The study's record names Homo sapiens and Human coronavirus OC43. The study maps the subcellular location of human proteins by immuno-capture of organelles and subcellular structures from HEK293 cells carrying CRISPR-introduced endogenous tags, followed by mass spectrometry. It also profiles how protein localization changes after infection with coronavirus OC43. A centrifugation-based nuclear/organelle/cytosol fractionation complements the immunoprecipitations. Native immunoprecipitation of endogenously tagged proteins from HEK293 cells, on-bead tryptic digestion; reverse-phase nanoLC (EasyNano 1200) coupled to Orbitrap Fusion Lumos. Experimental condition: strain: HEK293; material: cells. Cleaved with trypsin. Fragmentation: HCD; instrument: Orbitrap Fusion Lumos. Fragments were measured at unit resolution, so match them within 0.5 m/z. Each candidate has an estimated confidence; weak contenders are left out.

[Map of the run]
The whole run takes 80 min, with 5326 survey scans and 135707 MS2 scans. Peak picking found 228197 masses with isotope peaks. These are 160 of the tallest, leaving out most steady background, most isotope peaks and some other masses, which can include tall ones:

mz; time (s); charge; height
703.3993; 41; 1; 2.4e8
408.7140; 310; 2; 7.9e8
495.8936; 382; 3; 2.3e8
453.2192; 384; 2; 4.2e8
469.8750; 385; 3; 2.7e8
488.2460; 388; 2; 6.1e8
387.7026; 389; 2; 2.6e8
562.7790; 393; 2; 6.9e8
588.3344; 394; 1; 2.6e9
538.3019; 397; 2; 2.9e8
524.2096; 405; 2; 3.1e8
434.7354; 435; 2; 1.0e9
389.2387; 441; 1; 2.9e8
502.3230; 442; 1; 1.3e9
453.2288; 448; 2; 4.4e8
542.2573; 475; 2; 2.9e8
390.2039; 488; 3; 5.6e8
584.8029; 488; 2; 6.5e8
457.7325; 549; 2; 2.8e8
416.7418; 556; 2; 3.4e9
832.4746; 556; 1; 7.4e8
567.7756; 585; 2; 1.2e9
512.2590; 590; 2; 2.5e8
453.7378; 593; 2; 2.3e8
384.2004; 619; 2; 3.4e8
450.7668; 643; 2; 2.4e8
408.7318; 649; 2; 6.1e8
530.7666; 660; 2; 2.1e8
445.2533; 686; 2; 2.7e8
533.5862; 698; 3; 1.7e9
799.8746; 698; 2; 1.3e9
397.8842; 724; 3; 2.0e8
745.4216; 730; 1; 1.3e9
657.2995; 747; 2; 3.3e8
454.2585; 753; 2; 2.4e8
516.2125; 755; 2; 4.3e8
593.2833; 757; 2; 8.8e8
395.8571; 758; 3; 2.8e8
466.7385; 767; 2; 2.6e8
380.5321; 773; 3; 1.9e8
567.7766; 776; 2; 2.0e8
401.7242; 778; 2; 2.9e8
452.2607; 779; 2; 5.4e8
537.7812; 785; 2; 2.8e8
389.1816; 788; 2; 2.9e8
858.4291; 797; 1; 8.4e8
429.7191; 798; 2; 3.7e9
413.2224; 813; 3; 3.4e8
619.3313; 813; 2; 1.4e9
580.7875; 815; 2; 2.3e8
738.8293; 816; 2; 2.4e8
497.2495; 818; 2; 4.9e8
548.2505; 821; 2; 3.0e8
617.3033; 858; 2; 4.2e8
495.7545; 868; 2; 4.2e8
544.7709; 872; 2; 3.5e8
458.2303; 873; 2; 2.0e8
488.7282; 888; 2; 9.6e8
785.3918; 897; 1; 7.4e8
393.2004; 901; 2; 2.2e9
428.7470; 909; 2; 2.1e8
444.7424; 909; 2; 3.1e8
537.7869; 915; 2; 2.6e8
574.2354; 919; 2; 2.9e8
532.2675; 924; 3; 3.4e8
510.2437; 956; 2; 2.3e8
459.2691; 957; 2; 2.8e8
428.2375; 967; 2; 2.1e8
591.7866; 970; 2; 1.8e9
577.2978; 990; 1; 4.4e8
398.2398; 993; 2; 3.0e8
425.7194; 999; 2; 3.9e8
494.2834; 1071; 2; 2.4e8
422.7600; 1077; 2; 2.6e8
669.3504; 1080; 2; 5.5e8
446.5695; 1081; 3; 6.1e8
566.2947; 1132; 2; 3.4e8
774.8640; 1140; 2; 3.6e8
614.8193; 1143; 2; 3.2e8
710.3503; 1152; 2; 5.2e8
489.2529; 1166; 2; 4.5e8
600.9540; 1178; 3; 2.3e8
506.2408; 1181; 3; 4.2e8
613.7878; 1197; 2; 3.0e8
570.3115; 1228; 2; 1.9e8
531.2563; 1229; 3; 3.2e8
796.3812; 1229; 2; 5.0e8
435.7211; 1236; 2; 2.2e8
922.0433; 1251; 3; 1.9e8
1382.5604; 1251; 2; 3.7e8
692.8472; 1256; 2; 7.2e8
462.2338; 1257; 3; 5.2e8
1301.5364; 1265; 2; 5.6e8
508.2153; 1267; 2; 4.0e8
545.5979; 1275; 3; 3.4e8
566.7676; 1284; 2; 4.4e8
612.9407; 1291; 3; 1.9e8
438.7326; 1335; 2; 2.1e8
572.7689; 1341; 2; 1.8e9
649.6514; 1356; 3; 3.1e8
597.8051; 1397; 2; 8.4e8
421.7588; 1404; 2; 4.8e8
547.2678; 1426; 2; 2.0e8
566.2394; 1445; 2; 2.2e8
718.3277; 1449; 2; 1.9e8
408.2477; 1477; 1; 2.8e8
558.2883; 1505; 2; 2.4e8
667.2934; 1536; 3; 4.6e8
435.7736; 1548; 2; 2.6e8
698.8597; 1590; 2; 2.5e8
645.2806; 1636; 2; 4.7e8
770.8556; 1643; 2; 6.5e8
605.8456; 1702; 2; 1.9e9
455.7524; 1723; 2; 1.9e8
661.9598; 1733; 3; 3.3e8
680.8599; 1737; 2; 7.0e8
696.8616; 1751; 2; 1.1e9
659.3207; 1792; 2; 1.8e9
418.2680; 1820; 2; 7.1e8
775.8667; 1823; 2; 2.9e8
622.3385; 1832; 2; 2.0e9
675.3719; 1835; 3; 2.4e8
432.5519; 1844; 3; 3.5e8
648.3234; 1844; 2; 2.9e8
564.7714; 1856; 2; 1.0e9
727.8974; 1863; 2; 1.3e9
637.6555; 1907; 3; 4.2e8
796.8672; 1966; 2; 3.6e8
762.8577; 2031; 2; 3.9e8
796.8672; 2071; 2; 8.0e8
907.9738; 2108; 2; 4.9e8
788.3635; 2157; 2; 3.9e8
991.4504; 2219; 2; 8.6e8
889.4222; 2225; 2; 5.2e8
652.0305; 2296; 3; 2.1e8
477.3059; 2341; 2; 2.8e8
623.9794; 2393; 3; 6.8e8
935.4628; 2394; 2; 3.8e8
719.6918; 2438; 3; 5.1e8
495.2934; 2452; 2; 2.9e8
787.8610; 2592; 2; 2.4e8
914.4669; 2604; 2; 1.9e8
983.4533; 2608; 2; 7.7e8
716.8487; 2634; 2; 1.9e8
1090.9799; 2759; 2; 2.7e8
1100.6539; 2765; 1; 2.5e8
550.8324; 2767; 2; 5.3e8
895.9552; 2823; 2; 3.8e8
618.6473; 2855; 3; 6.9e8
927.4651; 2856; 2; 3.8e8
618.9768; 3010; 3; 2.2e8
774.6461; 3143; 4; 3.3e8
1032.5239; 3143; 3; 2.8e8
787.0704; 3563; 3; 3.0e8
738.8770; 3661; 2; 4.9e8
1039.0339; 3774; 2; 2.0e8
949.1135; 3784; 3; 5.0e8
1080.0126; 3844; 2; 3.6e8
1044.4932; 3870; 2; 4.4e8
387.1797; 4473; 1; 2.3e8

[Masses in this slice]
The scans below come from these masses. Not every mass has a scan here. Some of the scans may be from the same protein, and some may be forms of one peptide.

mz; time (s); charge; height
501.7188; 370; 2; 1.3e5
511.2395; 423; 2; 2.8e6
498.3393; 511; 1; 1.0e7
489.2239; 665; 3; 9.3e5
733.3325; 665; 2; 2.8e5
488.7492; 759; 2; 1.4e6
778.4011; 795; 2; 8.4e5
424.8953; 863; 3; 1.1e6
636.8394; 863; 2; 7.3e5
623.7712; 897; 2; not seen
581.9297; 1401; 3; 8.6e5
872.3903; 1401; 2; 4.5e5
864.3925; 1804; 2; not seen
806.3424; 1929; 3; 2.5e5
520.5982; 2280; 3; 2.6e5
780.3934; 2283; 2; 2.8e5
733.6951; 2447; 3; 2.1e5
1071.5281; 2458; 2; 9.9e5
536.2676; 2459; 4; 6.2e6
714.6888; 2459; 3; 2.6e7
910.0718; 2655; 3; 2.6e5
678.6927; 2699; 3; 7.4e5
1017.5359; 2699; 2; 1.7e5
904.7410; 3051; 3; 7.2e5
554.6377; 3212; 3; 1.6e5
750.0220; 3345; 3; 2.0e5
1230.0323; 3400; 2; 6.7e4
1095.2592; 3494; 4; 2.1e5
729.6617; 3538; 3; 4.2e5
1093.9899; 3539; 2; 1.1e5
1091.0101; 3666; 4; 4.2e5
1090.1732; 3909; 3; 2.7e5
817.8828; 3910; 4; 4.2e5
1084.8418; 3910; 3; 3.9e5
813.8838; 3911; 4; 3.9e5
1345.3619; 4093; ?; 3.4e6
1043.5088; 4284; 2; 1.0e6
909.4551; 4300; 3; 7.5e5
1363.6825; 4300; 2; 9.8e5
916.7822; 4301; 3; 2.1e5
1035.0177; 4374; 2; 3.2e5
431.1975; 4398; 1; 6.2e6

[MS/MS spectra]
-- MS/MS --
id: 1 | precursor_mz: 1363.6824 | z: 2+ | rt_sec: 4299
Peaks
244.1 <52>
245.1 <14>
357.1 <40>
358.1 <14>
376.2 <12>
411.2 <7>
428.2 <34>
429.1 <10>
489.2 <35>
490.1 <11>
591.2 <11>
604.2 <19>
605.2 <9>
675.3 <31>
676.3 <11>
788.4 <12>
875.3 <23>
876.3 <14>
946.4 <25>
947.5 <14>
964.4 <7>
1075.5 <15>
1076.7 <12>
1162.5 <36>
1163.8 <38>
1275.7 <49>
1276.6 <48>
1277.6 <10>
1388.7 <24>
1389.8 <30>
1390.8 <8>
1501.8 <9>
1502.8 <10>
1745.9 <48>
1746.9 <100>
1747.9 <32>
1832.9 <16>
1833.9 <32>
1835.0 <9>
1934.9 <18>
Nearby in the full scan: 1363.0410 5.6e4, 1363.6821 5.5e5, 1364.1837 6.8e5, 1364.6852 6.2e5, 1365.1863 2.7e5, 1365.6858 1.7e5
Matched peaks: y3+ +NSR 376.2, y4+ +L 489.2, y5+ +D 604.2, y6+ +A 675.3, y7+ +L 788.4, y8+ +S 875.3, y9+ +A 946.4, y10+ +E 1075.5, y11+ +S 1162.5, y12+ +L 1275.7, y13+ +I 1388.7, y14+ +L 1501.8, y16+ +PF 1745.9, y17+ +S 1832.9, b2+ +DQ 244.1, b3+ +I 357.1, b4+ +A 428.2, b5+ +Y 591.2, b4-NH3+ 411.2, b9-NH3+ 964.4, b17-H2O+ 1833.9, b4+ isotope 429.1, y4+ isotope 490.1, y5+ isotope 605.2, y6+ isotope 676.3, y9+ isotope 947.5, y10+ isotope 1076.7, y12+ isotope 1276.6, b17-H2O+ isotope 1835.0
Suggested sequence: DQIAYSDTSPFLILSEASLADLNSR 99%
Protein: Mitochondrial amidoxime-reducing component 1 (MTARC1, Q5VT66)

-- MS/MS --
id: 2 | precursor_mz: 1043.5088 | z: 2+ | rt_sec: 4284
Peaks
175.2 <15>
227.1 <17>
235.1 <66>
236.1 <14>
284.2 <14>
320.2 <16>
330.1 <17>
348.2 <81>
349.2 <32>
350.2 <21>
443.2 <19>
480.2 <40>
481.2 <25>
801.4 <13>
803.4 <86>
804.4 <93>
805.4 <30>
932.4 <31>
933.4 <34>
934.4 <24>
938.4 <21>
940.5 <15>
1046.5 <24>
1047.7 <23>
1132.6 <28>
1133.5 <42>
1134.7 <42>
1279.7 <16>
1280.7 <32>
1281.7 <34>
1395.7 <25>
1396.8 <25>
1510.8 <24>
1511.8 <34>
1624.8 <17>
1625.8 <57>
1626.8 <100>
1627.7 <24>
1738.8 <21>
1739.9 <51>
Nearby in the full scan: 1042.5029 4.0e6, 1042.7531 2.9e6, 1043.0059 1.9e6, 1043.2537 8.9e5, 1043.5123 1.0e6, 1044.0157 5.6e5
Matched peaks: no assignments
Suggested sequence: unassigned

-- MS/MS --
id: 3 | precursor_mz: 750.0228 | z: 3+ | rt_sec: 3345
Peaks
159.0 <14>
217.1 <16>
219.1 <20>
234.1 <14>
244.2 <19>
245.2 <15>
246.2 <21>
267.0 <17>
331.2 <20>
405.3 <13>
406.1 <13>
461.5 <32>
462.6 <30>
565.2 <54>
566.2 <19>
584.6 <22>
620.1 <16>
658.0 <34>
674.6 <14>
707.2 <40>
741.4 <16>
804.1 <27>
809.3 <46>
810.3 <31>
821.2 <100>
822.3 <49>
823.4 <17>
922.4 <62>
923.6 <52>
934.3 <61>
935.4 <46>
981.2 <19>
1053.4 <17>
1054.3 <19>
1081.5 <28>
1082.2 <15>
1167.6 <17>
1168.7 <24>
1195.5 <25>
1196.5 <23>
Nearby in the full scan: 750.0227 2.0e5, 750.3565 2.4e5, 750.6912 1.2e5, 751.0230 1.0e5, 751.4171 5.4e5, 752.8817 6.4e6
Matched peaks: y2+ +PK 244.2, y3+ +S 331.2, y5+ +C(cam)E 620.1, y6+ +S 707.2, y7+ +N 821.2, y8+ +I 934.3, y9+ +F 1081.5, y10+ +N 1195.5, b4++ 219.1, b5+ +E 565.2, b7+ +PF 809.3, b7++ 405.3, b8+ +I 922.4, b9+ +M 1053.4, b10+ +N 1167.6, b10++ 584.6, b11++ +F 658.0, b5+ isotope 566.2, b7+ isotope 810.3, y7+ isotope 822.3, y8+ isotope 935.4, y10+ isotope 1196.5
Suggested sequence: GQHLEPFIMNFINSC(cam)ESPK 99%
Protein: Sorting nexin-14 (SNX14, Q9Y5W7)

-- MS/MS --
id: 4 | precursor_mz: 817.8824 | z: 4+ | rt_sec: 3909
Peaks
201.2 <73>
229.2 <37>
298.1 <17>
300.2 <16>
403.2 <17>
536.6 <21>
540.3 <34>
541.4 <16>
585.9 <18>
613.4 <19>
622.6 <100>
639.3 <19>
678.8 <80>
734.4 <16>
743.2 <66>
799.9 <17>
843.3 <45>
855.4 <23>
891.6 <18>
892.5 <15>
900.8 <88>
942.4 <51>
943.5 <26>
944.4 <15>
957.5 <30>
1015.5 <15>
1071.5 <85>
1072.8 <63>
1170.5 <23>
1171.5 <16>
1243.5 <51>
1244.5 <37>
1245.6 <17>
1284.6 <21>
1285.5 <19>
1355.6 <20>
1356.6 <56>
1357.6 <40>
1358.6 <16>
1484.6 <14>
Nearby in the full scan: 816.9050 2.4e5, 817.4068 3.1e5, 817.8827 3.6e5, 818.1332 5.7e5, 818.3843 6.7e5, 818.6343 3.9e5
Matched peaks: y3+ +VER 403.2, y4+ +H 540.3, y5+ +V 639.3, y7+ +SE 855.4, y8+ +S 942.4, y10+ +VE 1170.5, y10++ 585.9, y11+ +N 1284.6, y12+ +A 1355.6, y13+ +E 1484.6, y15++ +SI 843.3, y16++ +D 900.8, b2+ +DL 229.2, b3+ +A 300.2, b11+ 1243.5, b11++ 622.6, b12+ +L 1356.6, y16-H2O++ 891.6, b11-H2O++ 613.4, a2+ 201.2, b9++ or y9++ 536.6, b17++ or y17++ 957.5, y9+ or b9+ 1071.5, y4+ isotope 541.4, y8+ isotope 943.5, y10+ isotope 1171.5, b11+ isotope 1244.5, y11+ isotope 1285.5, b12+ isotope 1357.6
Suggested sequence: DLAMM(ox)IHDQGDLIDSIEANVESSEVHVER 55%; or DLAM(ox)MIHDQGDLIDSIEANVESSEVHVER 40%
Protein: Syntaxin-12 (STX12, Q86Y82)

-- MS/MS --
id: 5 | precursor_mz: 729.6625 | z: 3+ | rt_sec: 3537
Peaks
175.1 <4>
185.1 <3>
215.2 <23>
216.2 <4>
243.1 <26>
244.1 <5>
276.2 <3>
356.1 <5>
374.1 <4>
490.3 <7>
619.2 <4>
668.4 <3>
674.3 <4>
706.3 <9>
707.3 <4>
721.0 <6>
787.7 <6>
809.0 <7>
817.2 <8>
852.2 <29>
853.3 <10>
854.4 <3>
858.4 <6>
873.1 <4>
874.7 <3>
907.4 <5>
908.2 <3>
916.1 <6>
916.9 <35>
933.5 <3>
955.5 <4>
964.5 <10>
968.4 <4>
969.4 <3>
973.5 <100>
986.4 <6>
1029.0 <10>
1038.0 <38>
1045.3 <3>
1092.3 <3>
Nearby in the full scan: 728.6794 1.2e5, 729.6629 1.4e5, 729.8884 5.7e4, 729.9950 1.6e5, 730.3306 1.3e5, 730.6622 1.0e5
Matched peaks: y1+ +R 175.1, y2+ +T 276.2, y4+ +TL 490.3, y5+ +E 619.2, y6+ +S 706.3, y8+ +DF 968.4, y14++ 852.2, b2+ +IE 243.1, b3+ +I 356.1, a2+ 215.2, y6+ isotope 707.3
Suggested sequence: IEIESFYEGEDFSETLTR with a sodium ion in place of a proton (+21.982 Da) (unlocalised) 90%
Protein: Endoplasmic reticulum chaperone BiP (HSPA5, P11021)

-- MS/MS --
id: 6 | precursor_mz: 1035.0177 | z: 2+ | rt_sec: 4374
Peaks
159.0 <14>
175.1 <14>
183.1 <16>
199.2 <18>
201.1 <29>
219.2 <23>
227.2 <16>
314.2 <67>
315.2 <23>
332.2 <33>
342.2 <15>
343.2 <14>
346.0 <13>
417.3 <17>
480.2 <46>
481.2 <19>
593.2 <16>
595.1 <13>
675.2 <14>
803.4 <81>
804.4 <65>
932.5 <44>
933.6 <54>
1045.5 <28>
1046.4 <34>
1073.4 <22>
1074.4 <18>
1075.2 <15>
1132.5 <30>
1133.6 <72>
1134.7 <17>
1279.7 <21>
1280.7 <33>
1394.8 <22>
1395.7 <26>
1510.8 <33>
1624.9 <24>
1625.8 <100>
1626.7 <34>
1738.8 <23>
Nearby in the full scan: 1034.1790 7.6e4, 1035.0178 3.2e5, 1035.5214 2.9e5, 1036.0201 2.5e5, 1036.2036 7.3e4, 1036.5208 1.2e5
Matched peaks: y1+ +R 175.1, y4+ +SAF 480.2, y5+ +I 593.2, y7+ +PL 803.4, y8+ +E 932.5, y9+ +L 1045.5, y10+ +S 1132.5, y11+ +F 1279.7, y12+ +D 1394.8, y14+ +DD 1624.9, b2+ +MS 219.2, b3+ +L 332.2, b6+ +IDD 675.2, b2-H2O+ 201.1, b3-H2O+ 314.2, a4+ 417.3, y4+ isotope 481.2
Suggested sequence: MSLIDDDFSLEPLISAFR 99%
Protein: G-protein coupled receptor-associated sorting protein 2 (GPRASP2, Q96D09)

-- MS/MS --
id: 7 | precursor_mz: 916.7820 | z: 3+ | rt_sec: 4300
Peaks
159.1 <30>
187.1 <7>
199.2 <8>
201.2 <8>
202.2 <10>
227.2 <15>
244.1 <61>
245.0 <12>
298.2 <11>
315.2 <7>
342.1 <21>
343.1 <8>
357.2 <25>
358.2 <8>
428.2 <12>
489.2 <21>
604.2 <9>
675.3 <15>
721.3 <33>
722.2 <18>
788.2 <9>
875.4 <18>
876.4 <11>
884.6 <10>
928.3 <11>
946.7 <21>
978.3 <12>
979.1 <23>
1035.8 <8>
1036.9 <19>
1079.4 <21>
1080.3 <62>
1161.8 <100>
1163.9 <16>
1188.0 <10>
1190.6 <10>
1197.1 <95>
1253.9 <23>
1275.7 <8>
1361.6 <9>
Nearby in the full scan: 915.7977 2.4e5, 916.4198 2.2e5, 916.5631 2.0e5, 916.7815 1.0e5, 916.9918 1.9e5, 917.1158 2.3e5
Matched peaks: no assignments
Suggested sequence: no confident match

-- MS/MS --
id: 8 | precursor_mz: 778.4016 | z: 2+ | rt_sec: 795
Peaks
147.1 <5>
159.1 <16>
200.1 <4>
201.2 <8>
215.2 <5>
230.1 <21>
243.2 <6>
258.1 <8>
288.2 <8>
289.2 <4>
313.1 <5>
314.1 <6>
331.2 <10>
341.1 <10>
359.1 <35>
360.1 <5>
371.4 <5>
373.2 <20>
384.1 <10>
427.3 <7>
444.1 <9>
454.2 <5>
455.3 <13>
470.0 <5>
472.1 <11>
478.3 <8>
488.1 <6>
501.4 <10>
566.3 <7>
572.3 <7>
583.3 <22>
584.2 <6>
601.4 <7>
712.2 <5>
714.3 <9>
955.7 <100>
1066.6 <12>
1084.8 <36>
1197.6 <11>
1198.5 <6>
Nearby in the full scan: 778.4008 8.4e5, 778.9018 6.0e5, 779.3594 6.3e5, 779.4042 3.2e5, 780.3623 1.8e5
Matched peaks: y1+ +K 147.1, y3+ +PE 373.2, y4+ +K 501.4, y5+ +A 572.3, y9+ 955.7, y9++ 478.3, y10+ +E 1084.8, y11+ +I 1197.6, b2+ +TG 159.1, b3+ +A 230.1, b4+ +E 359.1, b5+ +I 472.1, b6+ +E 601.4, y2-H2O+ 258.1, y10-H2O+ 1066.6, b4-H2O+ 341.1, b5-H2O+ 454.2, b5-NH3+ 455.3, b6-H2O+ 583.3, a4+ 331.2, a5+ 444.1, b4+ isotope 360.1, b6-H2O+ isotope 584.2, y11+ isotope 1198.5
Suggested sequence: TGAEIEPSAQAKPEK 99%
Protein: G-protein coupled receptor-associated sorting protein 2 (GPRASP2, Q96D09)

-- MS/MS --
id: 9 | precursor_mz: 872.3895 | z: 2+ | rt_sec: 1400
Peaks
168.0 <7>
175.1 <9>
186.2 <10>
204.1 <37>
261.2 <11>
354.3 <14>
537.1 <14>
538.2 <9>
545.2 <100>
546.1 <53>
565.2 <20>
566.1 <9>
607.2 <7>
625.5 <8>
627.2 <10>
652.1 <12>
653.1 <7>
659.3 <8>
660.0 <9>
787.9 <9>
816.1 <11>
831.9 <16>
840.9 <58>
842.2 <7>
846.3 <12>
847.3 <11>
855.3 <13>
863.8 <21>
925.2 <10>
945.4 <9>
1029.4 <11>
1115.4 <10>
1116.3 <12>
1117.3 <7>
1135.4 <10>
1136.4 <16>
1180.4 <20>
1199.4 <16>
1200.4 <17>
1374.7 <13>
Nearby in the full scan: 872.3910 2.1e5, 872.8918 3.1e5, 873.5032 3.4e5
Matched peaks: y1+ +R 175.1, y5+ 545.2, y7+ +WD 846.3, y8+ +V 945.4, b6+ 565.2, b7+ +S 652.1, b11+ 1199.4, a6+ 537.1, b6+ isotope 566.1
Suggested sequence: LGGEAHSM(ox)VWDPSGER 99%
Protein: Aladin (AAAS, Q9NRG9)

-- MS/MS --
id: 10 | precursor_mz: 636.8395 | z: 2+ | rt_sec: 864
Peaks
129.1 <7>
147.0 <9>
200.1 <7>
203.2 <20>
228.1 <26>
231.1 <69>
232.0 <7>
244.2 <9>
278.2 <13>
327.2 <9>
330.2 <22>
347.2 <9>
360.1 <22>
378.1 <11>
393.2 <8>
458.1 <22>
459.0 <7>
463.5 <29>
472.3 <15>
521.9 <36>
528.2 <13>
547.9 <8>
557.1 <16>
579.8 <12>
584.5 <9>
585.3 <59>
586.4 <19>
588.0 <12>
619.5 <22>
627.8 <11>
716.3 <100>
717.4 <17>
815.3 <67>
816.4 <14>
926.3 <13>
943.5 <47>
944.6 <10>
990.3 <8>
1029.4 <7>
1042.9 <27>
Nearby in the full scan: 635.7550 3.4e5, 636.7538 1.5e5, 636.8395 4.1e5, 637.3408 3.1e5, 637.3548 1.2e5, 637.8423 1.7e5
Matched peaks: y1+ +K 147.0, y2+ +P 244.2, y5+ +GAR 528.2, y6+ +G 585.3, y7+ +M 716.3, y8+ +V 815.3, y9+ +Q 943.5, y9++ 472.3, y10++ +V 521.9, b2+ +TE 231.1, b3+ +V 330.2, b4+ +Q 458.1, b5+ +V 557.1, b10+ 1029.4, y1-H2O+ 129.1, a2+ 203.2, precursor-H2O++ 627.8, b4+ isotope 459.0, y7+ isotope 717.4, y8+ isotope 816.4, y9+ isotope 944.6
Suggested sequence: TEVQVMGGARPK 99%
Protein: G-protein coupled receptor-associated sorting protein 2 (GPRASP2, Q96D09)

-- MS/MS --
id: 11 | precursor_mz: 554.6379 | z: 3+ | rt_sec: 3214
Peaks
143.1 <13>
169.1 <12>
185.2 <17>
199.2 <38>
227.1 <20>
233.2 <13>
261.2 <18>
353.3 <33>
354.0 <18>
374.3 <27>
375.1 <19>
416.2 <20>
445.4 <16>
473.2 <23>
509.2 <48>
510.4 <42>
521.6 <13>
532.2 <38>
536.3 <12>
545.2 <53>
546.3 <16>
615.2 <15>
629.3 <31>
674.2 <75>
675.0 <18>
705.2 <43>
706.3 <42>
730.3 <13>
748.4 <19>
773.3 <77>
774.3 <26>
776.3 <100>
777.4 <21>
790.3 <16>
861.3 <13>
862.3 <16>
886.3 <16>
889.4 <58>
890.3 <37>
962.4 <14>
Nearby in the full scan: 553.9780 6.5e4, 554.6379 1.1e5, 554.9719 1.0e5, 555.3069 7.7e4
Matched peaks: y3+ +IQR 416.2, y4+ +E 545.2, y5+ +E 674.2, y6+ +V 773.3, y7+ +I 886.3, b4+ 532.2, b5+ +P 629.3, b6+ +F 776.3, b7+ +I 889.4, b7++ 445.4, y4+ isotope 546.3, y5+ isotope 675.0, y6+ isotope 774.3, b6+ isotope 777.4, b7+ isotope 890.3
Suggested sequence: IRFDPFIVEEIQR 99%
Protein: Sorting nexin-14 (SNX14, Q9Y5W7)

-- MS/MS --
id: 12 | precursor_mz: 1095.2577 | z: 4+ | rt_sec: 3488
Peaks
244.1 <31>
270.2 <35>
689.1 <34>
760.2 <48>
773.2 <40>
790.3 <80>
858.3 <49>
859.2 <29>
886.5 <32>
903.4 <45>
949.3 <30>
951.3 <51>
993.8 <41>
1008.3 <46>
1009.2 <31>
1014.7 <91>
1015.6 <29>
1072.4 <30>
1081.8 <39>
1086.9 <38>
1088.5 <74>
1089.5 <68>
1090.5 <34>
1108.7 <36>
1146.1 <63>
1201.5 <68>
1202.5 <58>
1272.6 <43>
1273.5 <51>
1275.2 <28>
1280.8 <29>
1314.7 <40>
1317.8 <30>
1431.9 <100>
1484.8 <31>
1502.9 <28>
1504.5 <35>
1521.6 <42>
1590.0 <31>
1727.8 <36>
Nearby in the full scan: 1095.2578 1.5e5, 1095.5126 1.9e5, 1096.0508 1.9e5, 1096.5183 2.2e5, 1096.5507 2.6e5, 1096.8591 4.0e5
Matched peaks: y7+ 858.3, y9+ +TE 1088.5, y10+ +I 1201.5, y11+ +A 1272.6, b16++ 1008.3, b17++ +Q 1072.4, y7+ isotope 859.2, y10+ isotope 1202.5
Suggested sequence: QREEQLVSFDSHEEWNQM(ox)QSQEDEVAITEQDLELIK selected as M+1 20%; or QREEQ(deam)LVSFDSHEEWNQM(ox)QSQEDEVAITEQDLELIK 10%; or QREEQLVSFDSHEEWN(deam)QM(ox)QSQEDEVAITEQDLELIK 10%; or Q(deam)REEQLVSFDSHEEWNQM(ox)QSQEDEVAITEQDLELIK 5%; or anything else 55%
Protein: Syntaxin-12 (STX12, Q86Y82), if the peptide is right

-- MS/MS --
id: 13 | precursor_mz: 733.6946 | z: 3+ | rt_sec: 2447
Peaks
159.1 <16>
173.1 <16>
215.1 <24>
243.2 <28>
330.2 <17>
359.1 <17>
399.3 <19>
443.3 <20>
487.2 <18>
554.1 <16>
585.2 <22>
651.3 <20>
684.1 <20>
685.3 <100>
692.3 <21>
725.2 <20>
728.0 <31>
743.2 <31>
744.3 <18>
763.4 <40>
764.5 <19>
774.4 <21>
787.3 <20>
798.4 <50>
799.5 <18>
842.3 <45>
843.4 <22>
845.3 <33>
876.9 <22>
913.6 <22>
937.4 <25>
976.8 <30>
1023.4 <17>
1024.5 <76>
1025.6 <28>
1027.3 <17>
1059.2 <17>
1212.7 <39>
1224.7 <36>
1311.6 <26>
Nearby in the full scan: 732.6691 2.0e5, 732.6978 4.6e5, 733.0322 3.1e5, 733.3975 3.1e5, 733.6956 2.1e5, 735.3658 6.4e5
Matched peaks: no assignments
Suggested sequence: no peptide assigned

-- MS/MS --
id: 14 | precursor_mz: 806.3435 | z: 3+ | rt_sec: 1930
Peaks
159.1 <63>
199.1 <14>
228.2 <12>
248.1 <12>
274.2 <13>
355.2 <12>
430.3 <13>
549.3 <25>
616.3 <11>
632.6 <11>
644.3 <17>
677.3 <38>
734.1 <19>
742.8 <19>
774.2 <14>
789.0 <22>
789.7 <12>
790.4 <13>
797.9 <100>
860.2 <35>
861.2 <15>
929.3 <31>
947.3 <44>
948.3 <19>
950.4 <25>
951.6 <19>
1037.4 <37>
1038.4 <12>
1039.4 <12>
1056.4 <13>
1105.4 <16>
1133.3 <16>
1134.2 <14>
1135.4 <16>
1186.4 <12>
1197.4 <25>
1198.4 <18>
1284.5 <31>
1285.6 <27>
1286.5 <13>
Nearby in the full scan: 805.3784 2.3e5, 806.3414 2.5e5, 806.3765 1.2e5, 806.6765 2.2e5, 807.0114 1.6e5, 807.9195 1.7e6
Matched peaks: y4+ 549.3, y5+ +Q 677.3, y6+ +I 790.4, y7+ +C(cam) 950.4, y8+ +S 1037.4, y9+ +C(cam) 1197.4, y10+ +S 1284.5, b2+ +AR 228.2, b6+ 644.3, b8+ +SE 860.2, b9+ +S 947.3, b10+ +W 1133.3, b13++ +SC(cam)S 734.1, b9-H2O+ 929.3, a6+ 616.3, Imm-W 159.1, b8+ isotope 861.2, b9+ isotope 948.3, y7+ isotope 951.6, y8+ isotope 1038.4, b10+ isotope 1134.2, y9+ isotope 1198.4, y10+ isotope 1285.6
Suggested sequence: ARESAESESWSC(cam)SC(cam)IQC(cam)ELK 99%
Protein: G-protein coupled receptor-associated sorting protein 2 (GPRASP2, Q96D09)

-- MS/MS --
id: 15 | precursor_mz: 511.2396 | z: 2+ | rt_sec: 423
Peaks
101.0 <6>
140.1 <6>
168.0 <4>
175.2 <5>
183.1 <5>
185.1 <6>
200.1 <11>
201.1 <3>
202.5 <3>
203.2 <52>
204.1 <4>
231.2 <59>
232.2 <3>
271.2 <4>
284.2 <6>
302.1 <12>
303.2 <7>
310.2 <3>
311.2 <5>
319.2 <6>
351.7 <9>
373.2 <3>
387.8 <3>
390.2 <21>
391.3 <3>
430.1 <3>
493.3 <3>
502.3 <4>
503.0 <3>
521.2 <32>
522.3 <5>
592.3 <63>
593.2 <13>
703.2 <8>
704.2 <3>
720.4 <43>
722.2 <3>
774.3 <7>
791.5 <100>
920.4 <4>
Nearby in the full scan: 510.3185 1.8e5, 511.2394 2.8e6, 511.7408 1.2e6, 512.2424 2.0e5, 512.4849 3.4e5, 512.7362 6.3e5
Matched peaks: y1+ +R 175.2, y3+ +GA 303.2, y4+ +S 390.2, y5+ +M 521.2, y6+ +A 592.3, y7+ +Q 720.4, y8+ +A 791.5, y9+ +E 920.4, b2+ +TE 231.2, b3+ +A 302.1, b4+ +Q 430.1, y4-NH3+ 373.2, y7-H2O++ 351.7, y8-NH3+ 774.3, b3-H2O+ 284.2, a2+ 203.2, precursor-H2O++ 502.3, y4+ isotope 391.3, y5+ isotope 522.3, y6+ isotope 593.2
Suggested sequence: TEAQAMSGAR 99%
Protein: G-protein coupled receptor-associated sorting protein 2 (GPRASP2, Q96D09)

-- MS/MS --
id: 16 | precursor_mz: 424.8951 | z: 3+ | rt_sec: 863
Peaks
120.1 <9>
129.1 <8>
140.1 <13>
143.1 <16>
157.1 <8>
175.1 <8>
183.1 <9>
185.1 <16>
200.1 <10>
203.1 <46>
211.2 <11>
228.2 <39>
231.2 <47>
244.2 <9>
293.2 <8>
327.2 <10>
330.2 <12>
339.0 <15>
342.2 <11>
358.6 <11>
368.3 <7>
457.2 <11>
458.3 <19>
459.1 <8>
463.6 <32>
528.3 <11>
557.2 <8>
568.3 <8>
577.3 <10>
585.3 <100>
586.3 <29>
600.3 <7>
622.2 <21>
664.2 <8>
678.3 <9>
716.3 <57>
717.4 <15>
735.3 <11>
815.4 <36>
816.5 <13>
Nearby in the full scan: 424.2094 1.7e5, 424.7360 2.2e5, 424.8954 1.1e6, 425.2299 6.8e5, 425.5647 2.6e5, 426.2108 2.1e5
The same neutral mass as scan 10, in a different charge state and at about the same time. The peaks in common include scan 10's b3+, b4+, b5+, y2+, y5+, y6+, y7+ and y8+.
Matched peaks: y2+ +PK 244.2, y5+ +GAR 528.3, y6+ +G 585.3, y6++ 293.2, y7+ +M 716.3, y7++ 358.6, y8+ +V 815.4, b2+ +TE 231.2, b3+ +V 330.2, b4+ +Q 458.3, b5+ +V 557.2, y1-H2O+ 129.1, y6-NH3+ 568.3, a2+ 203.1, b4+ isotope 459.1, y7+ isotope 717.4, y8+ isotope 816.5
Suggested sequence: TEVQVMGGARPK 99%
Protein: G-protein coupled receptor-associated sorting protein 2 (GPRASP2, Q96D09)

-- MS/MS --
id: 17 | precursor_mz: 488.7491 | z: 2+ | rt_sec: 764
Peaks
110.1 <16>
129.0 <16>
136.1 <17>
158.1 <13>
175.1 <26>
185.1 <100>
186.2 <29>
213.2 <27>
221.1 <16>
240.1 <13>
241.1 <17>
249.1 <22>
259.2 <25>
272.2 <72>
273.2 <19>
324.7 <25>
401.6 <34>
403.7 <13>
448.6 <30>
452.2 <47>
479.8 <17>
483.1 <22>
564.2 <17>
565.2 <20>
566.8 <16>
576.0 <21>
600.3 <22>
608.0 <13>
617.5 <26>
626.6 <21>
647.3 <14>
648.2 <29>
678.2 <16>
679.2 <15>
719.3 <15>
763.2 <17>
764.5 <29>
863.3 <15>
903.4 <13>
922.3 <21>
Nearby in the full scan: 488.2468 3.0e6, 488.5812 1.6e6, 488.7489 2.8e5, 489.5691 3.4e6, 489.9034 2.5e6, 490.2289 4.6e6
Matched peaks: y1+ +R 175.1, y5+ 617.5, b2+ +AG 129.0, b9++ 401.6, y2-NH3+ 259.2, y5-NH3+ 600.3, a3+ or y1-NH3+ 158.1, precursor-H2O++ 479.8
Suggested sequence: AGGSSGQRTR 98%
Protein: Homeobox protein Hox-A11 (HOXA11, P31270)

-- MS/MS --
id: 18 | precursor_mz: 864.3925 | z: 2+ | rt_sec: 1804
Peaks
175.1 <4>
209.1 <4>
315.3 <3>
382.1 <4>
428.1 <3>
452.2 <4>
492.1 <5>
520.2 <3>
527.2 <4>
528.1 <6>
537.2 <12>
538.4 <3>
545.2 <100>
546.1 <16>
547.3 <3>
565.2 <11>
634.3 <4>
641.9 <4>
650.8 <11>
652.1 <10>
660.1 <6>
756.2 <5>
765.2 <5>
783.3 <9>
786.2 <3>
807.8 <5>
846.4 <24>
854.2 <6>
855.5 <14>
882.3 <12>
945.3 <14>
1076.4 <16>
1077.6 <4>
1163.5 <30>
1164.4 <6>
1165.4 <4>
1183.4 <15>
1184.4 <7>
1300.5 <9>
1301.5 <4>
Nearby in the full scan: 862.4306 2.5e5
Against scan 9, this peptide measures about 15.99 Da lighter. Recurring here: scan 9's b6+, b7+, y1+, y5+, y7+ and y8+. Moved by the same mass: scan 9's b11+ to 1183.4.
Matched peaks: y1+ +R 175.1, y5+ 545.2, y6+ +D 660.1, y7+ +W 846.4, y8+ +V 945.3, y9+ +M 1076.4, y10+ +S 1163.5, y11+ +H 1300.5, y11++ 650.8, y15++ 807.8, b5+ 428.1, b6+ +H 565.2, b7+ +S 652.1, b8+ +M 783.3, b9+ +V 882.3, b11+ +WD 1183.4, y5-H2O+ 527.2, y5-NH3+ 528.1, y11-H2O++ 641.9, b7-H2O+ 634.3, b8-H2O+ 765.2, a6+ 537.2, a9+ 854.2, precursor-H2O++ 855.5, y5+ isotope 546.1, y9+ isotope 1077.6, y10+ isotope 1164.4, b11+ isotope 1184.4, y11+ isotope 1301.5
Suggested sequence: LGGEAHSMVWDPSGER 99%
Protein: Aladin (AAAS, Q9NRG9)

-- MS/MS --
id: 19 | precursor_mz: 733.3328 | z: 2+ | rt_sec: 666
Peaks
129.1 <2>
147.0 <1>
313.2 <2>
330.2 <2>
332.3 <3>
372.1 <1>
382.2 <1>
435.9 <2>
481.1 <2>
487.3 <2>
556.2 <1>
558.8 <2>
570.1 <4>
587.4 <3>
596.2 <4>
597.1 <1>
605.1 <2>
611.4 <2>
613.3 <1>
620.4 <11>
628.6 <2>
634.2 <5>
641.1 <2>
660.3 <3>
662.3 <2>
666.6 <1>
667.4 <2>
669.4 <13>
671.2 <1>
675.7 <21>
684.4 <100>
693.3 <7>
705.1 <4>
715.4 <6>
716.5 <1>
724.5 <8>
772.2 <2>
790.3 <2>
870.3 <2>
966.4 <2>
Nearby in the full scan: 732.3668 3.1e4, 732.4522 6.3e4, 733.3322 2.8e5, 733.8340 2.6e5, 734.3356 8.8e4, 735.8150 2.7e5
Matched peaks: y3+ +GQK 332.3, y5+ +YT 596.2, b2+ +RR 313.2, b6+ 870.3, b10++ 660.3, y6-H2O+ 693.3, b3-H3PO4+ 382.2, b10-H3PO4++ 611.4, precursor-H3PO4++ 684.4, precursor-H2O++ 724.5, y5+ isotope 597.1
Suggested sequence: RRS(ph)FQDYTGQK 85%; or RRSFQDYT(ph)GQK 5%
Protein: Zinc finger CCHC domain-containing protein 17 (ZCCHC17, Q9NP64)

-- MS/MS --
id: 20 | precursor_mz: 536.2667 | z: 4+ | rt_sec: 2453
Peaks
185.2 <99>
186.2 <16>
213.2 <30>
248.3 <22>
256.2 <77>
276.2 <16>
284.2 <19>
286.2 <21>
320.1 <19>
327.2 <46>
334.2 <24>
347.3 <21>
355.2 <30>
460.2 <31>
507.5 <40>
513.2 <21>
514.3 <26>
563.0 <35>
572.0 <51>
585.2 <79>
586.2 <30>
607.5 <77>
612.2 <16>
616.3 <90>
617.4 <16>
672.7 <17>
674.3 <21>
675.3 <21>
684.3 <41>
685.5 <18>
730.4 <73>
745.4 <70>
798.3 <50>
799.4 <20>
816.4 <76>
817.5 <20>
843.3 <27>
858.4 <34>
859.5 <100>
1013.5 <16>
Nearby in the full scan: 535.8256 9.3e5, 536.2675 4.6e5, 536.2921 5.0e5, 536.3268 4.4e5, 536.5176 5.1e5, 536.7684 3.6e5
Matched peaks: y2+ +TK 248.3, y6+ 730.4, y7+ +I 843.3, y9+ +GI 1013.5, y9++ 507.5, y10++ +E 572.0, y11++ +A 607.5, y12++ +M 672.7, b2+ +ER 286.2, b4+ +VE 514.3, b5+ +A 585.2, b6+ +V 684.3, b7+ +N 798.3, b5+ isotope 586.2, b7+ isotope 799.4
Suggested sequence: ERVEAVNMAEGIIHDTETK 99%
Protein: Stress-70 protein, mitochondrial (HSPA9, P38646)

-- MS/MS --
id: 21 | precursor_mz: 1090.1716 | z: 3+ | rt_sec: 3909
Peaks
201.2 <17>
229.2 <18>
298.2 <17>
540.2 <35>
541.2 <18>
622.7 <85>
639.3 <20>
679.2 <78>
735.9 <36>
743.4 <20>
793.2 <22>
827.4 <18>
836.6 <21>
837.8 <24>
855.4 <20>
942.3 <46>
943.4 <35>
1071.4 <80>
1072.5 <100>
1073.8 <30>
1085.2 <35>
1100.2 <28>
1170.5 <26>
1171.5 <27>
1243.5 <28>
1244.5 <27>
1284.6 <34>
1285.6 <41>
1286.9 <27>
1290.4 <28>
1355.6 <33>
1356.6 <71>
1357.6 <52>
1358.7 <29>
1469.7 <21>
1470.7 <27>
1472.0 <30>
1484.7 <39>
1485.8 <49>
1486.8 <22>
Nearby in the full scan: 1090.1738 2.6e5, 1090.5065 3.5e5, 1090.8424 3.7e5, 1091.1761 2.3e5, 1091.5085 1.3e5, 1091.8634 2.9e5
Matched peaks: y4+ 540.2, y5+ +V 639.3, y7+ +SE 855.4, y8+ +S 942.3, y10+ +VE 1170.5, y11+ +N 1284.6, y12+ +A 1355.6, y13+ +E 1484.7, b2+ +DL 229.2, b11+ 1243.5, b11++ 622.7, b12+ +L 1356.6, b12++ 679.2, b13+ +I 1469.7, b14++ +D 793.2, b15++ +S 836.6, b15-H2O++ 827.4, a2+ 201.2, b9+ or y9+ 1071.4, b11+ isotope 1244.5, b12+ isotope 1357.6
Suggested sequence: DLAM(ox)MIHDQGDLIDSIEANVESSEVHVER 50%; or DLAMM(ox)IHDQGDLIDSIEANVESSEVHVER 50%
Protein: Syntaxin-12 (STX12, Q86Y82)

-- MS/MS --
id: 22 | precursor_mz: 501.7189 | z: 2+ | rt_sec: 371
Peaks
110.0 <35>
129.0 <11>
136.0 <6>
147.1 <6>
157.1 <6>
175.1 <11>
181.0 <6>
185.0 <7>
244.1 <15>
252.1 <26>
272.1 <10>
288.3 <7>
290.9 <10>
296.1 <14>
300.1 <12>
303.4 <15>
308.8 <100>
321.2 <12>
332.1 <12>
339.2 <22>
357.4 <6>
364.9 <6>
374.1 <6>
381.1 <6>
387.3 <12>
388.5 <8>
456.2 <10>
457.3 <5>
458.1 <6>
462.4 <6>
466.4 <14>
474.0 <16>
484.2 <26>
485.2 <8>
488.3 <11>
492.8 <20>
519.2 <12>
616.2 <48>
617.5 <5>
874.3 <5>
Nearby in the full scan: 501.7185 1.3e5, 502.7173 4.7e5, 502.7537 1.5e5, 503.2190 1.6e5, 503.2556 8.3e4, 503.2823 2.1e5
Matched peaks: y1+ +K 147.1, y2+ +R 303.4, y4+ +SE 519.2, y5+ +P 616.2, y5++ 308.8, b2+ +(pyro)-QC(cam) 272.1, b3+ +D 387.3, b4+ +P 484.2, y1-H2O+ 129.0, y6-H2O++ 357.4, y7-NH3+ 874.3, a2+ 244.1, precursor-H2O++ 492.8, b4+ isotope 485.2
Suggested sequence: (pyro)-QC(cam)DPSERK 98%
Protein: Mitochondrial amidoxime-reducing component 1 (MTARC1, Q5VT66)

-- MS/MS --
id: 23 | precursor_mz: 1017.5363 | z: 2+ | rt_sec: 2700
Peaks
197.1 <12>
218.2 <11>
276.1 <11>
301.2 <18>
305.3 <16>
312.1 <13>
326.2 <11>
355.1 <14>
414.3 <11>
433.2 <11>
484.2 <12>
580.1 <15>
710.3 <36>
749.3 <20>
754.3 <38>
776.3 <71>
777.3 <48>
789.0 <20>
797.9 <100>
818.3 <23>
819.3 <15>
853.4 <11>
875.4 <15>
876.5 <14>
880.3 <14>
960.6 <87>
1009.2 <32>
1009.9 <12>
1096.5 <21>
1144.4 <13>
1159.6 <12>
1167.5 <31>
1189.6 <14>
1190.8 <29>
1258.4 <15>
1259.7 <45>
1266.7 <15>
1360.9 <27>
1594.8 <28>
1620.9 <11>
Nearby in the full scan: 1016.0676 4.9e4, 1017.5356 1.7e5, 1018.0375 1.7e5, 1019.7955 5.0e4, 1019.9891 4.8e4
Matched peaks: y2+ +AK 218.2, y3+ +S 305.3, y4+ +Q 433.2, y5+ +F 580.1, y7+ +PV 776.3, y8+ +V 875.4, y11+ +SQV 1189.6, y14++ +HGI 749.3, b3+ +DPV 312.1, b11+ 1159.6, b12+ +V 1258.4
Suggested sequence: DPVEPHGISQVVPVFQSAK 99%
Protein: Phosphatidylinositol N-acetylglucosaminyltransferase subunit H (PIGH, Q14442)

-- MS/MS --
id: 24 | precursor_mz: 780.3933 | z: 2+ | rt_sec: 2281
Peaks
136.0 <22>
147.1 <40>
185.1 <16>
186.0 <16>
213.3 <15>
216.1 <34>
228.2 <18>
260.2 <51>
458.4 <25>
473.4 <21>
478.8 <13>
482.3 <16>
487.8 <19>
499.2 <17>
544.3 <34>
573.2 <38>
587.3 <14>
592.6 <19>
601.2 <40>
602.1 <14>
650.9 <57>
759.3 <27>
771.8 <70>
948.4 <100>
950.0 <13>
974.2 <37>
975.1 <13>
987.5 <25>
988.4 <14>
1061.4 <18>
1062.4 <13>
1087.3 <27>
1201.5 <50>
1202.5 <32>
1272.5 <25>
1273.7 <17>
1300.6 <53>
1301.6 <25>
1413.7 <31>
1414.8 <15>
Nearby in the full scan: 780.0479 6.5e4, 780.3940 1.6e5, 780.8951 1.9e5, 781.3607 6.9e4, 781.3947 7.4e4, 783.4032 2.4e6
Matched peaks: y1+ +K 147.1, y2+ +L 260.2, y4+ +NV 473.4, y8+ 987.5, b4+ 458.4, b5+ +D 573.2, b6+ +W 759.3, b8+ +SQ 974.2, b8++ 487.8, b9+ +L 1087.3, b9++ 544.3, b10+ +N 1201.5, b10++ 601.2, b11+ +V 1300.6, b11++ 650.9, b12+ +L 1413.7, a11+ 1272.5, precursor-H2O++ 771.8, b8+ isotope 975.1, y8+ isotope 988.4, b10+ isotope 1202.5, b11+ isotope 1301.6, b12+ isotope 1414.8
Suggested sequence: REGDDWSQLNVLK 99%
Protein: Sodium channel modifier 1 (SCNM1, Q9BWG6)

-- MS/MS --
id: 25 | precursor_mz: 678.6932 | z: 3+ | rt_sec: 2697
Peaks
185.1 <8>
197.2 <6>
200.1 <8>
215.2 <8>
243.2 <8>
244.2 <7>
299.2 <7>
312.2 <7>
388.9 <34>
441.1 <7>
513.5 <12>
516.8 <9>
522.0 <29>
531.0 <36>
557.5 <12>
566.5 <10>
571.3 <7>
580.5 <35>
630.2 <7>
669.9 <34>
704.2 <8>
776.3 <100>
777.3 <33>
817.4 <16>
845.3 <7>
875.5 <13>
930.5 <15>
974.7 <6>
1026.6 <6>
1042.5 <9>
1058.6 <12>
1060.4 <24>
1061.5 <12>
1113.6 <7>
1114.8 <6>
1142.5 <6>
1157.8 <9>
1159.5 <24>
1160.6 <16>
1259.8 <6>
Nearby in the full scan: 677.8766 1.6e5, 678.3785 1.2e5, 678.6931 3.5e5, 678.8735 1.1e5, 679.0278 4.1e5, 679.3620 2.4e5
Same neutral mass as scan 23, at another charge and at about the same time. Recurring here: scan 23's b3+, b11+, y7+ and y8+.
Matched peaks: y7+ 776.3, y7++ 388.9, y8+ +V 875.5, y9+ +V 974.7, b3+ +DPV 312.2, b4+ +E 441.1, b8+ 845.3, b10+ +SQ 1060.4, b10++ 531.0, b11+ +V 1159.5, b11++ 580.5, y2-H2O+ 200.1, b10-H2O+ 1042.5, b10-H2O++ 522.0, b11-NH3+ 1142.5, b11-H2O++ 571.3, a2+ 185.1, a7+ 704.2, a8+ 817.4, y7+ isotope 777.3, b10+ isotope 1061.5, b11+ isotope 1160.6
Suggested sequence: DPVEPHGISQVVPVFQSAK 90%
Protein: Phosphatidylinositol N-acetylglucosaminyltransferase subunit H (PIGH, Q14442)

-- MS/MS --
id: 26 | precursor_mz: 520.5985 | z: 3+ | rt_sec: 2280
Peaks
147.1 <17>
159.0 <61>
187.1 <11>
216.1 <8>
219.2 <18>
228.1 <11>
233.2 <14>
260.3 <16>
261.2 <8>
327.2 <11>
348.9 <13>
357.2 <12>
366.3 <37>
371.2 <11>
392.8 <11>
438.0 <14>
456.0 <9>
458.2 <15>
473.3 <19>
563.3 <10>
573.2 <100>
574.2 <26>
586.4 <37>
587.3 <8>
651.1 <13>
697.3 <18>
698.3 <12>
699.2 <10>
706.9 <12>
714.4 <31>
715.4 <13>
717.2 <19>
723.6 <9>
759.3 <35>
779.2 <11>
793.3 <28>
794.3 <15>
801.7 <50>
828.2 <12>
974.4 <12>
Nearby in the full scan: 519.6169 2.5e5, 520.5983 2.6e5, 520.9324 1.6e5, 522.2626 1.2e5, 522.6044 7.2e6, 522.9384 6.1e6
The same neutral mass as scan 24, at another charge and at about the same time. The peaks in common include that scan's b4+, b5+, b6+, b8+, b11++, y1+, y2+ and y4+.
Matched peaks: y1+ +K 147.1, y2+ +L 260.3, y4+ +NV 473.3, y5+ +L 586.4, y6+ +Q 714.4, b4+ 458.2, b5+ +D 573.2, b6+ +W 759.3, b8+ +SQ 974.4, b11++ +LNV 651.1, b6-H2O++ 371.2, Imm-W 159.0, b5+ isotope 574.2, y5+ isotope 587.3, y6+ isotope 715.4
Suggested sequence: REGDDWSQLNVLK 99%
Protein: Sodium channel modifier 1 (SCNM1, Q9BWG6)

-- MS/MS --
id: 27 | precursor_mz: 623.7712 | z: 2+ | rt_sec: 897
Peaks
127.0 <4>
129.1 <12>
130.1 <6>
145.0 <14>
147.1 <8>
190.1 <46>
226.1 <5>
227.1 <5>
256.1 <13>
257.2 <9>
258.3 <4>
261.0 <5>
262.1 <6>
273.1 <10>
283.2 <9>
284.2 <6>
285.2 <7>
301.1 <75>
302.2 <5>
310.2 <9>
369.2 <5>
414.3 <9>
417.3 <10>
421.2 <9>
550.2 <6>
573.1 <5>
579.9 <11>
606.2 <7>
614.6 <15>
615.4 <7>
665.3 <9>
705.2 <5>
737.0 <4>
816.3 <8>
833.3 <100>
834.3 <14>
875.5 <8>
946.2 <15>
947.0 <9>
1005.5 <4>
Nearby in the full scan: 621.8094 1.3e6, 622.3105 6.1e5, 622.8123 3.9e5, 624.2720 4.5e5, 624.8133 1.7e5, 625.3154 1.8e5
Matched peaks: y1+ +K 147.1, y2+ +N 261.0, y3+ +C(cam) 421.2, y4+ +E 550.2, y5+ +D 665.3, y7+ +PA 833.3, y7++ 417.3, b2+ +(cam)-DQ 301.1, b3+ +L 414.3, y1-H2O+ 129.1, y7-NH3+ 816.3, b2-H2O+ 283.2, a1+ 145.0, a2+ 273.1, precursor-H2O++ 614.6, y7+ isotope 834.3
Suggested sequence: (cam)-DQLPADEC(cam)NK 50%; or D(cam)QLPADEC(cam)NK 15%; or anything else 35%
Protein: Stress-70 protein, mitochondrial (HSPA9, P38646), if the peptide is right

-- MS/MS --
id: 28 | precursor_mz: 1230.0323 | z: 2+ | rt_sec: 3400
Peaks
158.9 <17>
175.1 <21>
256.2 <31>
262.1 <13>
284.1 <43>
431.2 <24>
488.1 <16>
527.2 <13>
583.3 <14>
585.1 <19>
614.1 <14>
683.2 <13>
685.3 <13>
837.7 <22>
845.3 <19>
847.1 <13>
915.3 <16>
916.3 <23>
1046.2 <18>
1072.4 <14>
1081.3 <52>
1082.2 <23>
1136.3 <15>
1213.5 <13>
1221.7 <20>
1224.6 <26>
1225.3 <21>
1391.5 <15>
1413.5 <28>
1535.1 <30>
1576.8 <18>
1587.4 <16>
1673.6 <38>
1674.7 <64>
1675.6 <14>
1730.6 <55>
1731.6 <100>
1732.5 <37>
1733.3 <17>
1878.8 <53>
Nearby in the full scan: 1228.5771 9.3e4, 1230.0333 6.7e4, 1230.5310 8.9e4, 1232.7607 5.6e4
Matched peaks: y1+ +R 175.1, y2+ +S 262.1, y4+ +C(cam)Y 585.1, y7+ +GSW 915.3, y8+ +M 1046.2, y13+ 1576.8, y14+ +P 1673.6, y14++ 837.7, y15+ +G 1730.6, y18++ +PWF 1081.3, b13+ 1413.5, Imm-W 158.9
Suggested sequence: GIQPWFGPGEETNMGSWC(cam)YSR 90%
Protein: G-protein coupled receptor-associated sorting protein 2 (GPRASP2, Q96D09)

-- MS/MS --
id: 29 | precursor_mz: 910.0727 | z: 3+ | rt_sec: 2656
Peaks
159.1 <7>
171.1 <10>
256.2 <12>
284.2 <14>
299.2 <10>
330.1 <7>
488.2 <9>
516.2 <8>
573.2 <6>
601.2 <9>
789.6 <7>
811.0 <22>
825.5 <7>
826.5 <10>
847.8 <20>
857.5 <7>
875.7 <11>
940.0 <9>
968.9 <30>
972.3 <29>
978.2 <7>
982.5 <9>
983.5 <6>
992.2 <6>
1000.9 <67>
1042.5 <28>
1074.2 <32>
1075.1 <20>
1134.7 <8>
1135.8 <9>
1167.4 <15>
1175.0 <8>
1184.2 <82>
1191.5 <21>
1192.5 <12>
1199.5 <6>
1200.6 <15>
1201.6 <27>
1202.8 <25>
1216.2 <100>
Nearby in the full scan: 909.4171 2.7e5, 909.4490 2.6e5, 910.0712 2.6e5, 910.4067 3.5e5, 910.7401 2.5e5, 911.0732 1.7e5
Matched peaks: y16++ 972.3, y17++ +G 1000.9, y18++ +F 1074.2, y19++ +W 1167.4, y20+++ +P 811.0, b2+ +GI 171.1, b3+ +Q 299.2, Imm-W 159.1
Suggested sequence: GIQPWFGPGEETNM(ox)GSWC(cam)YSRPR 90%
Protein: G-protein coupled receptor-associated sorting protein 2 (GPRASP2, Q96D09)

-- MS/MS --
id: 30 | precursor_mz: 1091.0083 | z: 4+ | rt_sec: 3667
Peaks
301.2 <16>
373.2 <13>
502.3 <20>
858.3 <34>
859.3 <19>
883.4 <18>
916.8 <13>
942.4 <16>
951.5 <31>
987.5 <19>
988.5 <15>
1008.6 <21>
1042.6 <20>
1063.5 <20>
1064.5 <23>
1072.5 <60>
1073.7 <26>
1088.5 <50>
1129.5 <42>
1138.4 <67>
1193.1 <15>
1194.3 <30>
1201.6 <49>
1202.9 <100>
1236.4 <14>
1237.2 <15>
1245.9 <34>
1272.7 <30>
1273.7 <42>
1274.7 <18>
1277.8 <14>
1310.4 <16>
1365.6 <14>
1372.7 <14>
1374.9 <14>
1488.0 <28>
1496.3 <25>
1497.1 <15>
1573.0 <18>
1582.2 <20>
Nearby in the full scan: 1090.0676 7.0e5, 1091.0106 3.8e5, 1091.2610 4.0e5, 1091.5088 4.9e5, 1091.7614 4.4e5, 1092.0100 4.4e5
Matched peaks: y3+ +LIK 373.2, y4+ +E 502.3, y8+ 987.5, y9+ +T 1088.5, y10+ +I 1201.6, y11+ +A 1272.7, y32+++ 1273.7, b7+ 883.4, y7+ or b14++ 858.3, y8+ isotope 988.5
Suggested sequence: QREEQLVSFDSHEEWNQMQSQEDEVAITEQDLELIK 90%
Protein: Syntaxin-12 (STX12, Q86Y82)

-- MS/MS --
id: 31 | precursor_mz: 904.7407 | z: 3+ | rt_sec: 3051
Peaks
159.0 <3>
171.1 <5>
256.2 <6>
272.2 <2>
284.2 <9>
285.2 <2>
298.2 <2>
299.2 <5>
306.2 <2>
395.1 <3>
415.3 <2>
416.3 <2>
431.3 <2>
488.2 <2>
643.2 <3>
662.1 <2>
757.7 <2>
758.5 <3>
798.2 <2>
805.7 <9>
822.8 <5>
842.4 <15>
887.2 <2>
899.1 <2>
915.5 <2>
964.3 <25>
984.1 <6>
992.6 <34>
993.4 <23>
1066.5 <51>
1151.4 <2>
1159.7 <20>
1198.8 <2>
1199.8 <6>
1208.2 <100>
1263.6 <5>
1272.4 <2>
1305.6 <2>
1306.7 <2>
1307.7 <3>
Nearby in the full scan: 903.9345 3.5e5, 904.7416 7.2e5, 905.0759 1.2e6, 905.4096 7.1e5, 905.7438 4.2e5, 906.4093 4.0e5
Against scan 29, the neutral mass is about 16.00 Da lighter. Recurring here: scan 29's b2+ and b3+. Shifted by that mass, divided by the ion's charge: that scan's y16++ to 964.3, y17++ to 992.6, y20+++ to 805.7.
Matched peaks: y2+ +PR 272.2, y12++ 757.7, y13++ +E 822.8, y15++ +GE 915.5, y16++ +P 964.3, y16+++ 643.2, y17++ +G 992.6, y17+++ 662.1, y20+++ +PWF 805.7, b2+ +GI 171.1, b3+ +Q 299.2, y9-NH3+ 1151.4, y21-H2O+++ or y21-NH3+++ 842.4, Imm-W 159.0
Suggested sequence: GIQPWFGPGEETNMGSWC(cam)YSRPR 90%
Protein: G-protein coupled receptor-associated sorting protein 2 (GPRASP2, Q96D09)

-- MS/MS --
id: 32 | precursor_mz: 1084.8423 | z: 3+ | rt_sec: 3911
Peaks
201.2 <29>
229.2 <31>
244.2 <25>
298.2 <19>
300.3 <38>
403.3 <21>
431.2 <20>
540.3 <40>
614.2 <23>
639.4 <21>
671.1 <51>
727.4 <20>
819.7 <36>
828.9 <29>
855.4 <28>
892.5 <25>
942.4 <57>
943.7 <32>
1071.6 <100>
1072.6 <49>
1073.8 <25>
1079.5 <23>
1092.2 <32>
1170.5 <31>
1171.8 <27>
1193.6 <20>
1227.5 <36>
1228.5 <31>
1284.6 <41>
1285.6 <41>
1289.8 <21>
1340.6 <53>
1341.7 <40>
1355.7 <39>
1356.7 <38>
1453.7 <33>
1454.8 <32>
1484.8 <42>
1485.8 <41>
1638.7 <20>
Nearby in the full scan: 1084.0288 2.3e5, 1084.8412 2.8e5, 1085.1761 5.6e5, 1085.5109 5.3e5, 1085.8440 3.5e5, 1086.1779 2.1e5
Matched peaks: y3+ +VER 403.3, y4+ +H 540.3, y5+ +V 639.4, y7+ +SE 855.4, y8+ +S 942.4, y9+ +E 1071.6, y10+ +V 1170.5, y11+ +N 1284.6, y12+ +A 1355.7, y13+ +E 1484.8, y23++ 1289.8, b2+ +DL 229.2, b3+ +A 300.3, b4+ +M 431.2, b11+ 1227.5, b11++ 614.2, b12+ +L 1340.6, b12++ 671.1, b13+ +I 1453.7, b13++ 727.4, b15-NH3+ 1638.7, a2+ 201.2, y9+ isotope 1072.6, b11+ isotope 1228.5, y11+ isotope 1285.6, b12+ isotope 1341.7, y12+ isotope 1356.7, b13+ isotope 1454.8, y13+ isotope 1485.8
Suggested sequence: DLAMMIHDQGDLIDSIEANVESSEVHVER 99%
Protein: Syntaxin-12 (STX12, Q86Y82)

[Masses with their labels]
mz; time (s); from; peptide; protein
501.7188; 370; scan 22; (pyro)-QC(cam)DPSERK; MTARC1
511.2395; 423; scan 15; TEAQAMSGAR; GPRASP2
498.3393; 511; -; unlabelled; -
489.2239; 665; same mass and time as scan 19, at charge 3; RRS(ph)FQDYTGQK (site uncertain); ZCCHC17
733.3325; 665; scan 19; RRS(ph)FQDYTGQK (site uncertain); ZCCHC17
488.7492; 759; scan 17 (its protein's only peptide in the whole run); AGGSSGQRTR; HOXA11 (rests on one peptide)
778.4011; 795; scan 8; TGAEIEPSAQAKPEK; GPRASP2
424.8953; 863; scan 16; TEVQVMGGARPK; GPRASP2
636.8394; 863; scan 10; TEVQVMGGARPK; GPRASP2
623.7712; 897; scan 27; (cam)-DQLPADEC(cam)NK (uncertain); HSPA9, if the peptide is right
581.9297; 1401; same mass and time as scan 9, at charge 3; LGGEAHSM(ox)VWDPSGER; AAAS
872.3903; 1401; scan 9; LGGEAHSM(ox)VWDPSGER; AAAS
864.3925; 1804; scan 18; LGGEAHSMVWDPSGER; AAAS
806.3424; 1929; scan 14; ARESAESESWSC(cam)SC(cam)IQC(cam)ELK; GPRASP2
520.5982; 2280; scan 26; REGDDWSQLNVLK; SCNM1
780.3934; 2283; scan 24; REGDDWSQLNVLK; SCNM1
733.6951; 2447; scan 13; unlabelled; -
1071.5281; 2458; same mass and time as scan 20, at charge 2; ERVEAVNMAEGIIHDTETK; HSPA9
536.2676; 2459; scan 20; ERVEAVNMAEGIIHDTETK; HSPA9
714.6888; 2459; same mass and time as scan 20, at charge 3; ERVEAVNMAEGIIHDTETK; HSPA9
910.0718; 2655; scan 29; GIQPWFGPGEETNM(ox)GSWC(cam)YSRPR; GPRASP2
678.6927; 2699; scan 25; DPVEPHGISQVVPVFQSAK; PIGH
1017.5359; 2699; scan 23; DPVEPHGISQVVPVFQSAK; PIGH
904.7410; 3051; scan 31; GIQPWFGPGEETNMGSWC(cam)YSRPR; GPRASP2
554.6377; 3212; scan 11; IRFDPFIVEEIQR; SNX14
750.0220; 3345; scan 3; GQHLEPFIMNFINSC(cam)ESPK; SNX14
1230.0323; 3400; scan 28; GIQPWFGPGEETNMGSWC(cam)YSR; GPRASP2
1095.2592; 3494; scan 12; QREEQLVSFDSHEEWNQM(ox)QSQEDEVAITEQDLELIK selected as M+1 (only a guess); STX12, if the peptide is right
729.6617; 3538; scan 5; IEIESFYEGEDFSETLTR + a sodium ion in place of a proton (+21.982 Da) (site open); HSPA5
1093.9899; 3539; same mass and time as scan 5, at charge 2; IEIESFYEGEDFSETLTR and a sodium ion in place of a proton (+21.982 Da), position not fixed by the fragments; HSPA5
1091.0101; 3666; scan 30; QREEQLVSFDSHEEWNQMQSQEDEVAITEQDLELIK; STX12
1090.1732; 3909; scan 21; DLAM(ox)MIHDQGDLIDSIEANVESSEVHVER (site uncertain); STX12
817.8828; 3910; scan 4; DLAMM(ox)IHDQGDLIDSIEANVESSEVHVER (site uncertain); STX12
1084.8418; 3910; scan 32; DLAMMIHDQGDLIDSIEANVESSEVHVER; STX12
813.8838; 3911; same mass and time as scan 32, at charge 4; DLAMMIHDQGDLIDSIEANVESSEVHVER; STX12
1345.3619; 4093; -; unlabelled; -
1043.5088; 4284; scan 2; unlabelled; -
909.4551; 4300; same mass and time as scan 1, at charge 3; DQIAYSDTSPFLILSEASLADLNSR; MTARC1
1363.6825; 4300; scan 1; DQIAYSDTSPFLILSEASLADLNSR; MTARC1
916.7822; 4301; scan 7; unlabelled; -
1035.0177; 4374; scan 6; MSLIDDDFSLEPLISAFR; GPRASP2
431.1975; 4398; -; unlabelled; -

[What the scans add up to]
- Scans 1 and 22: 2 peptides of Mitochondrial amidoxime-reducing component 1 (MTARC1, Q5VT66). These scans cover residues 203-227 and 299-306 of its 337 residues.
- Scans 3 and 11: 2 peptides of Sorting nexin-14 (SNX14, Q9Y5W7). These scans cover residues 409-421 and 718-736 of its 946 residues.
- Scans 4, 21, 30 and 32: 2 peptides of Syntaxin-12 (STX12, Q86Y82). These scans cover residues 147-182 and 204-232 of its 276 residues. Scan 12 may belong here too.
- Scans 6, 8, 10, 14, 15, 16, 28, 29 and 31: 7 peptides of G-protein coupled receptor-associated sorting protein 2 (GPRASP2, Q96D09). These scans cover residues 2-16, 64-73, 76-87, 191-213, 573-592 and 796-813 of its 838 residues.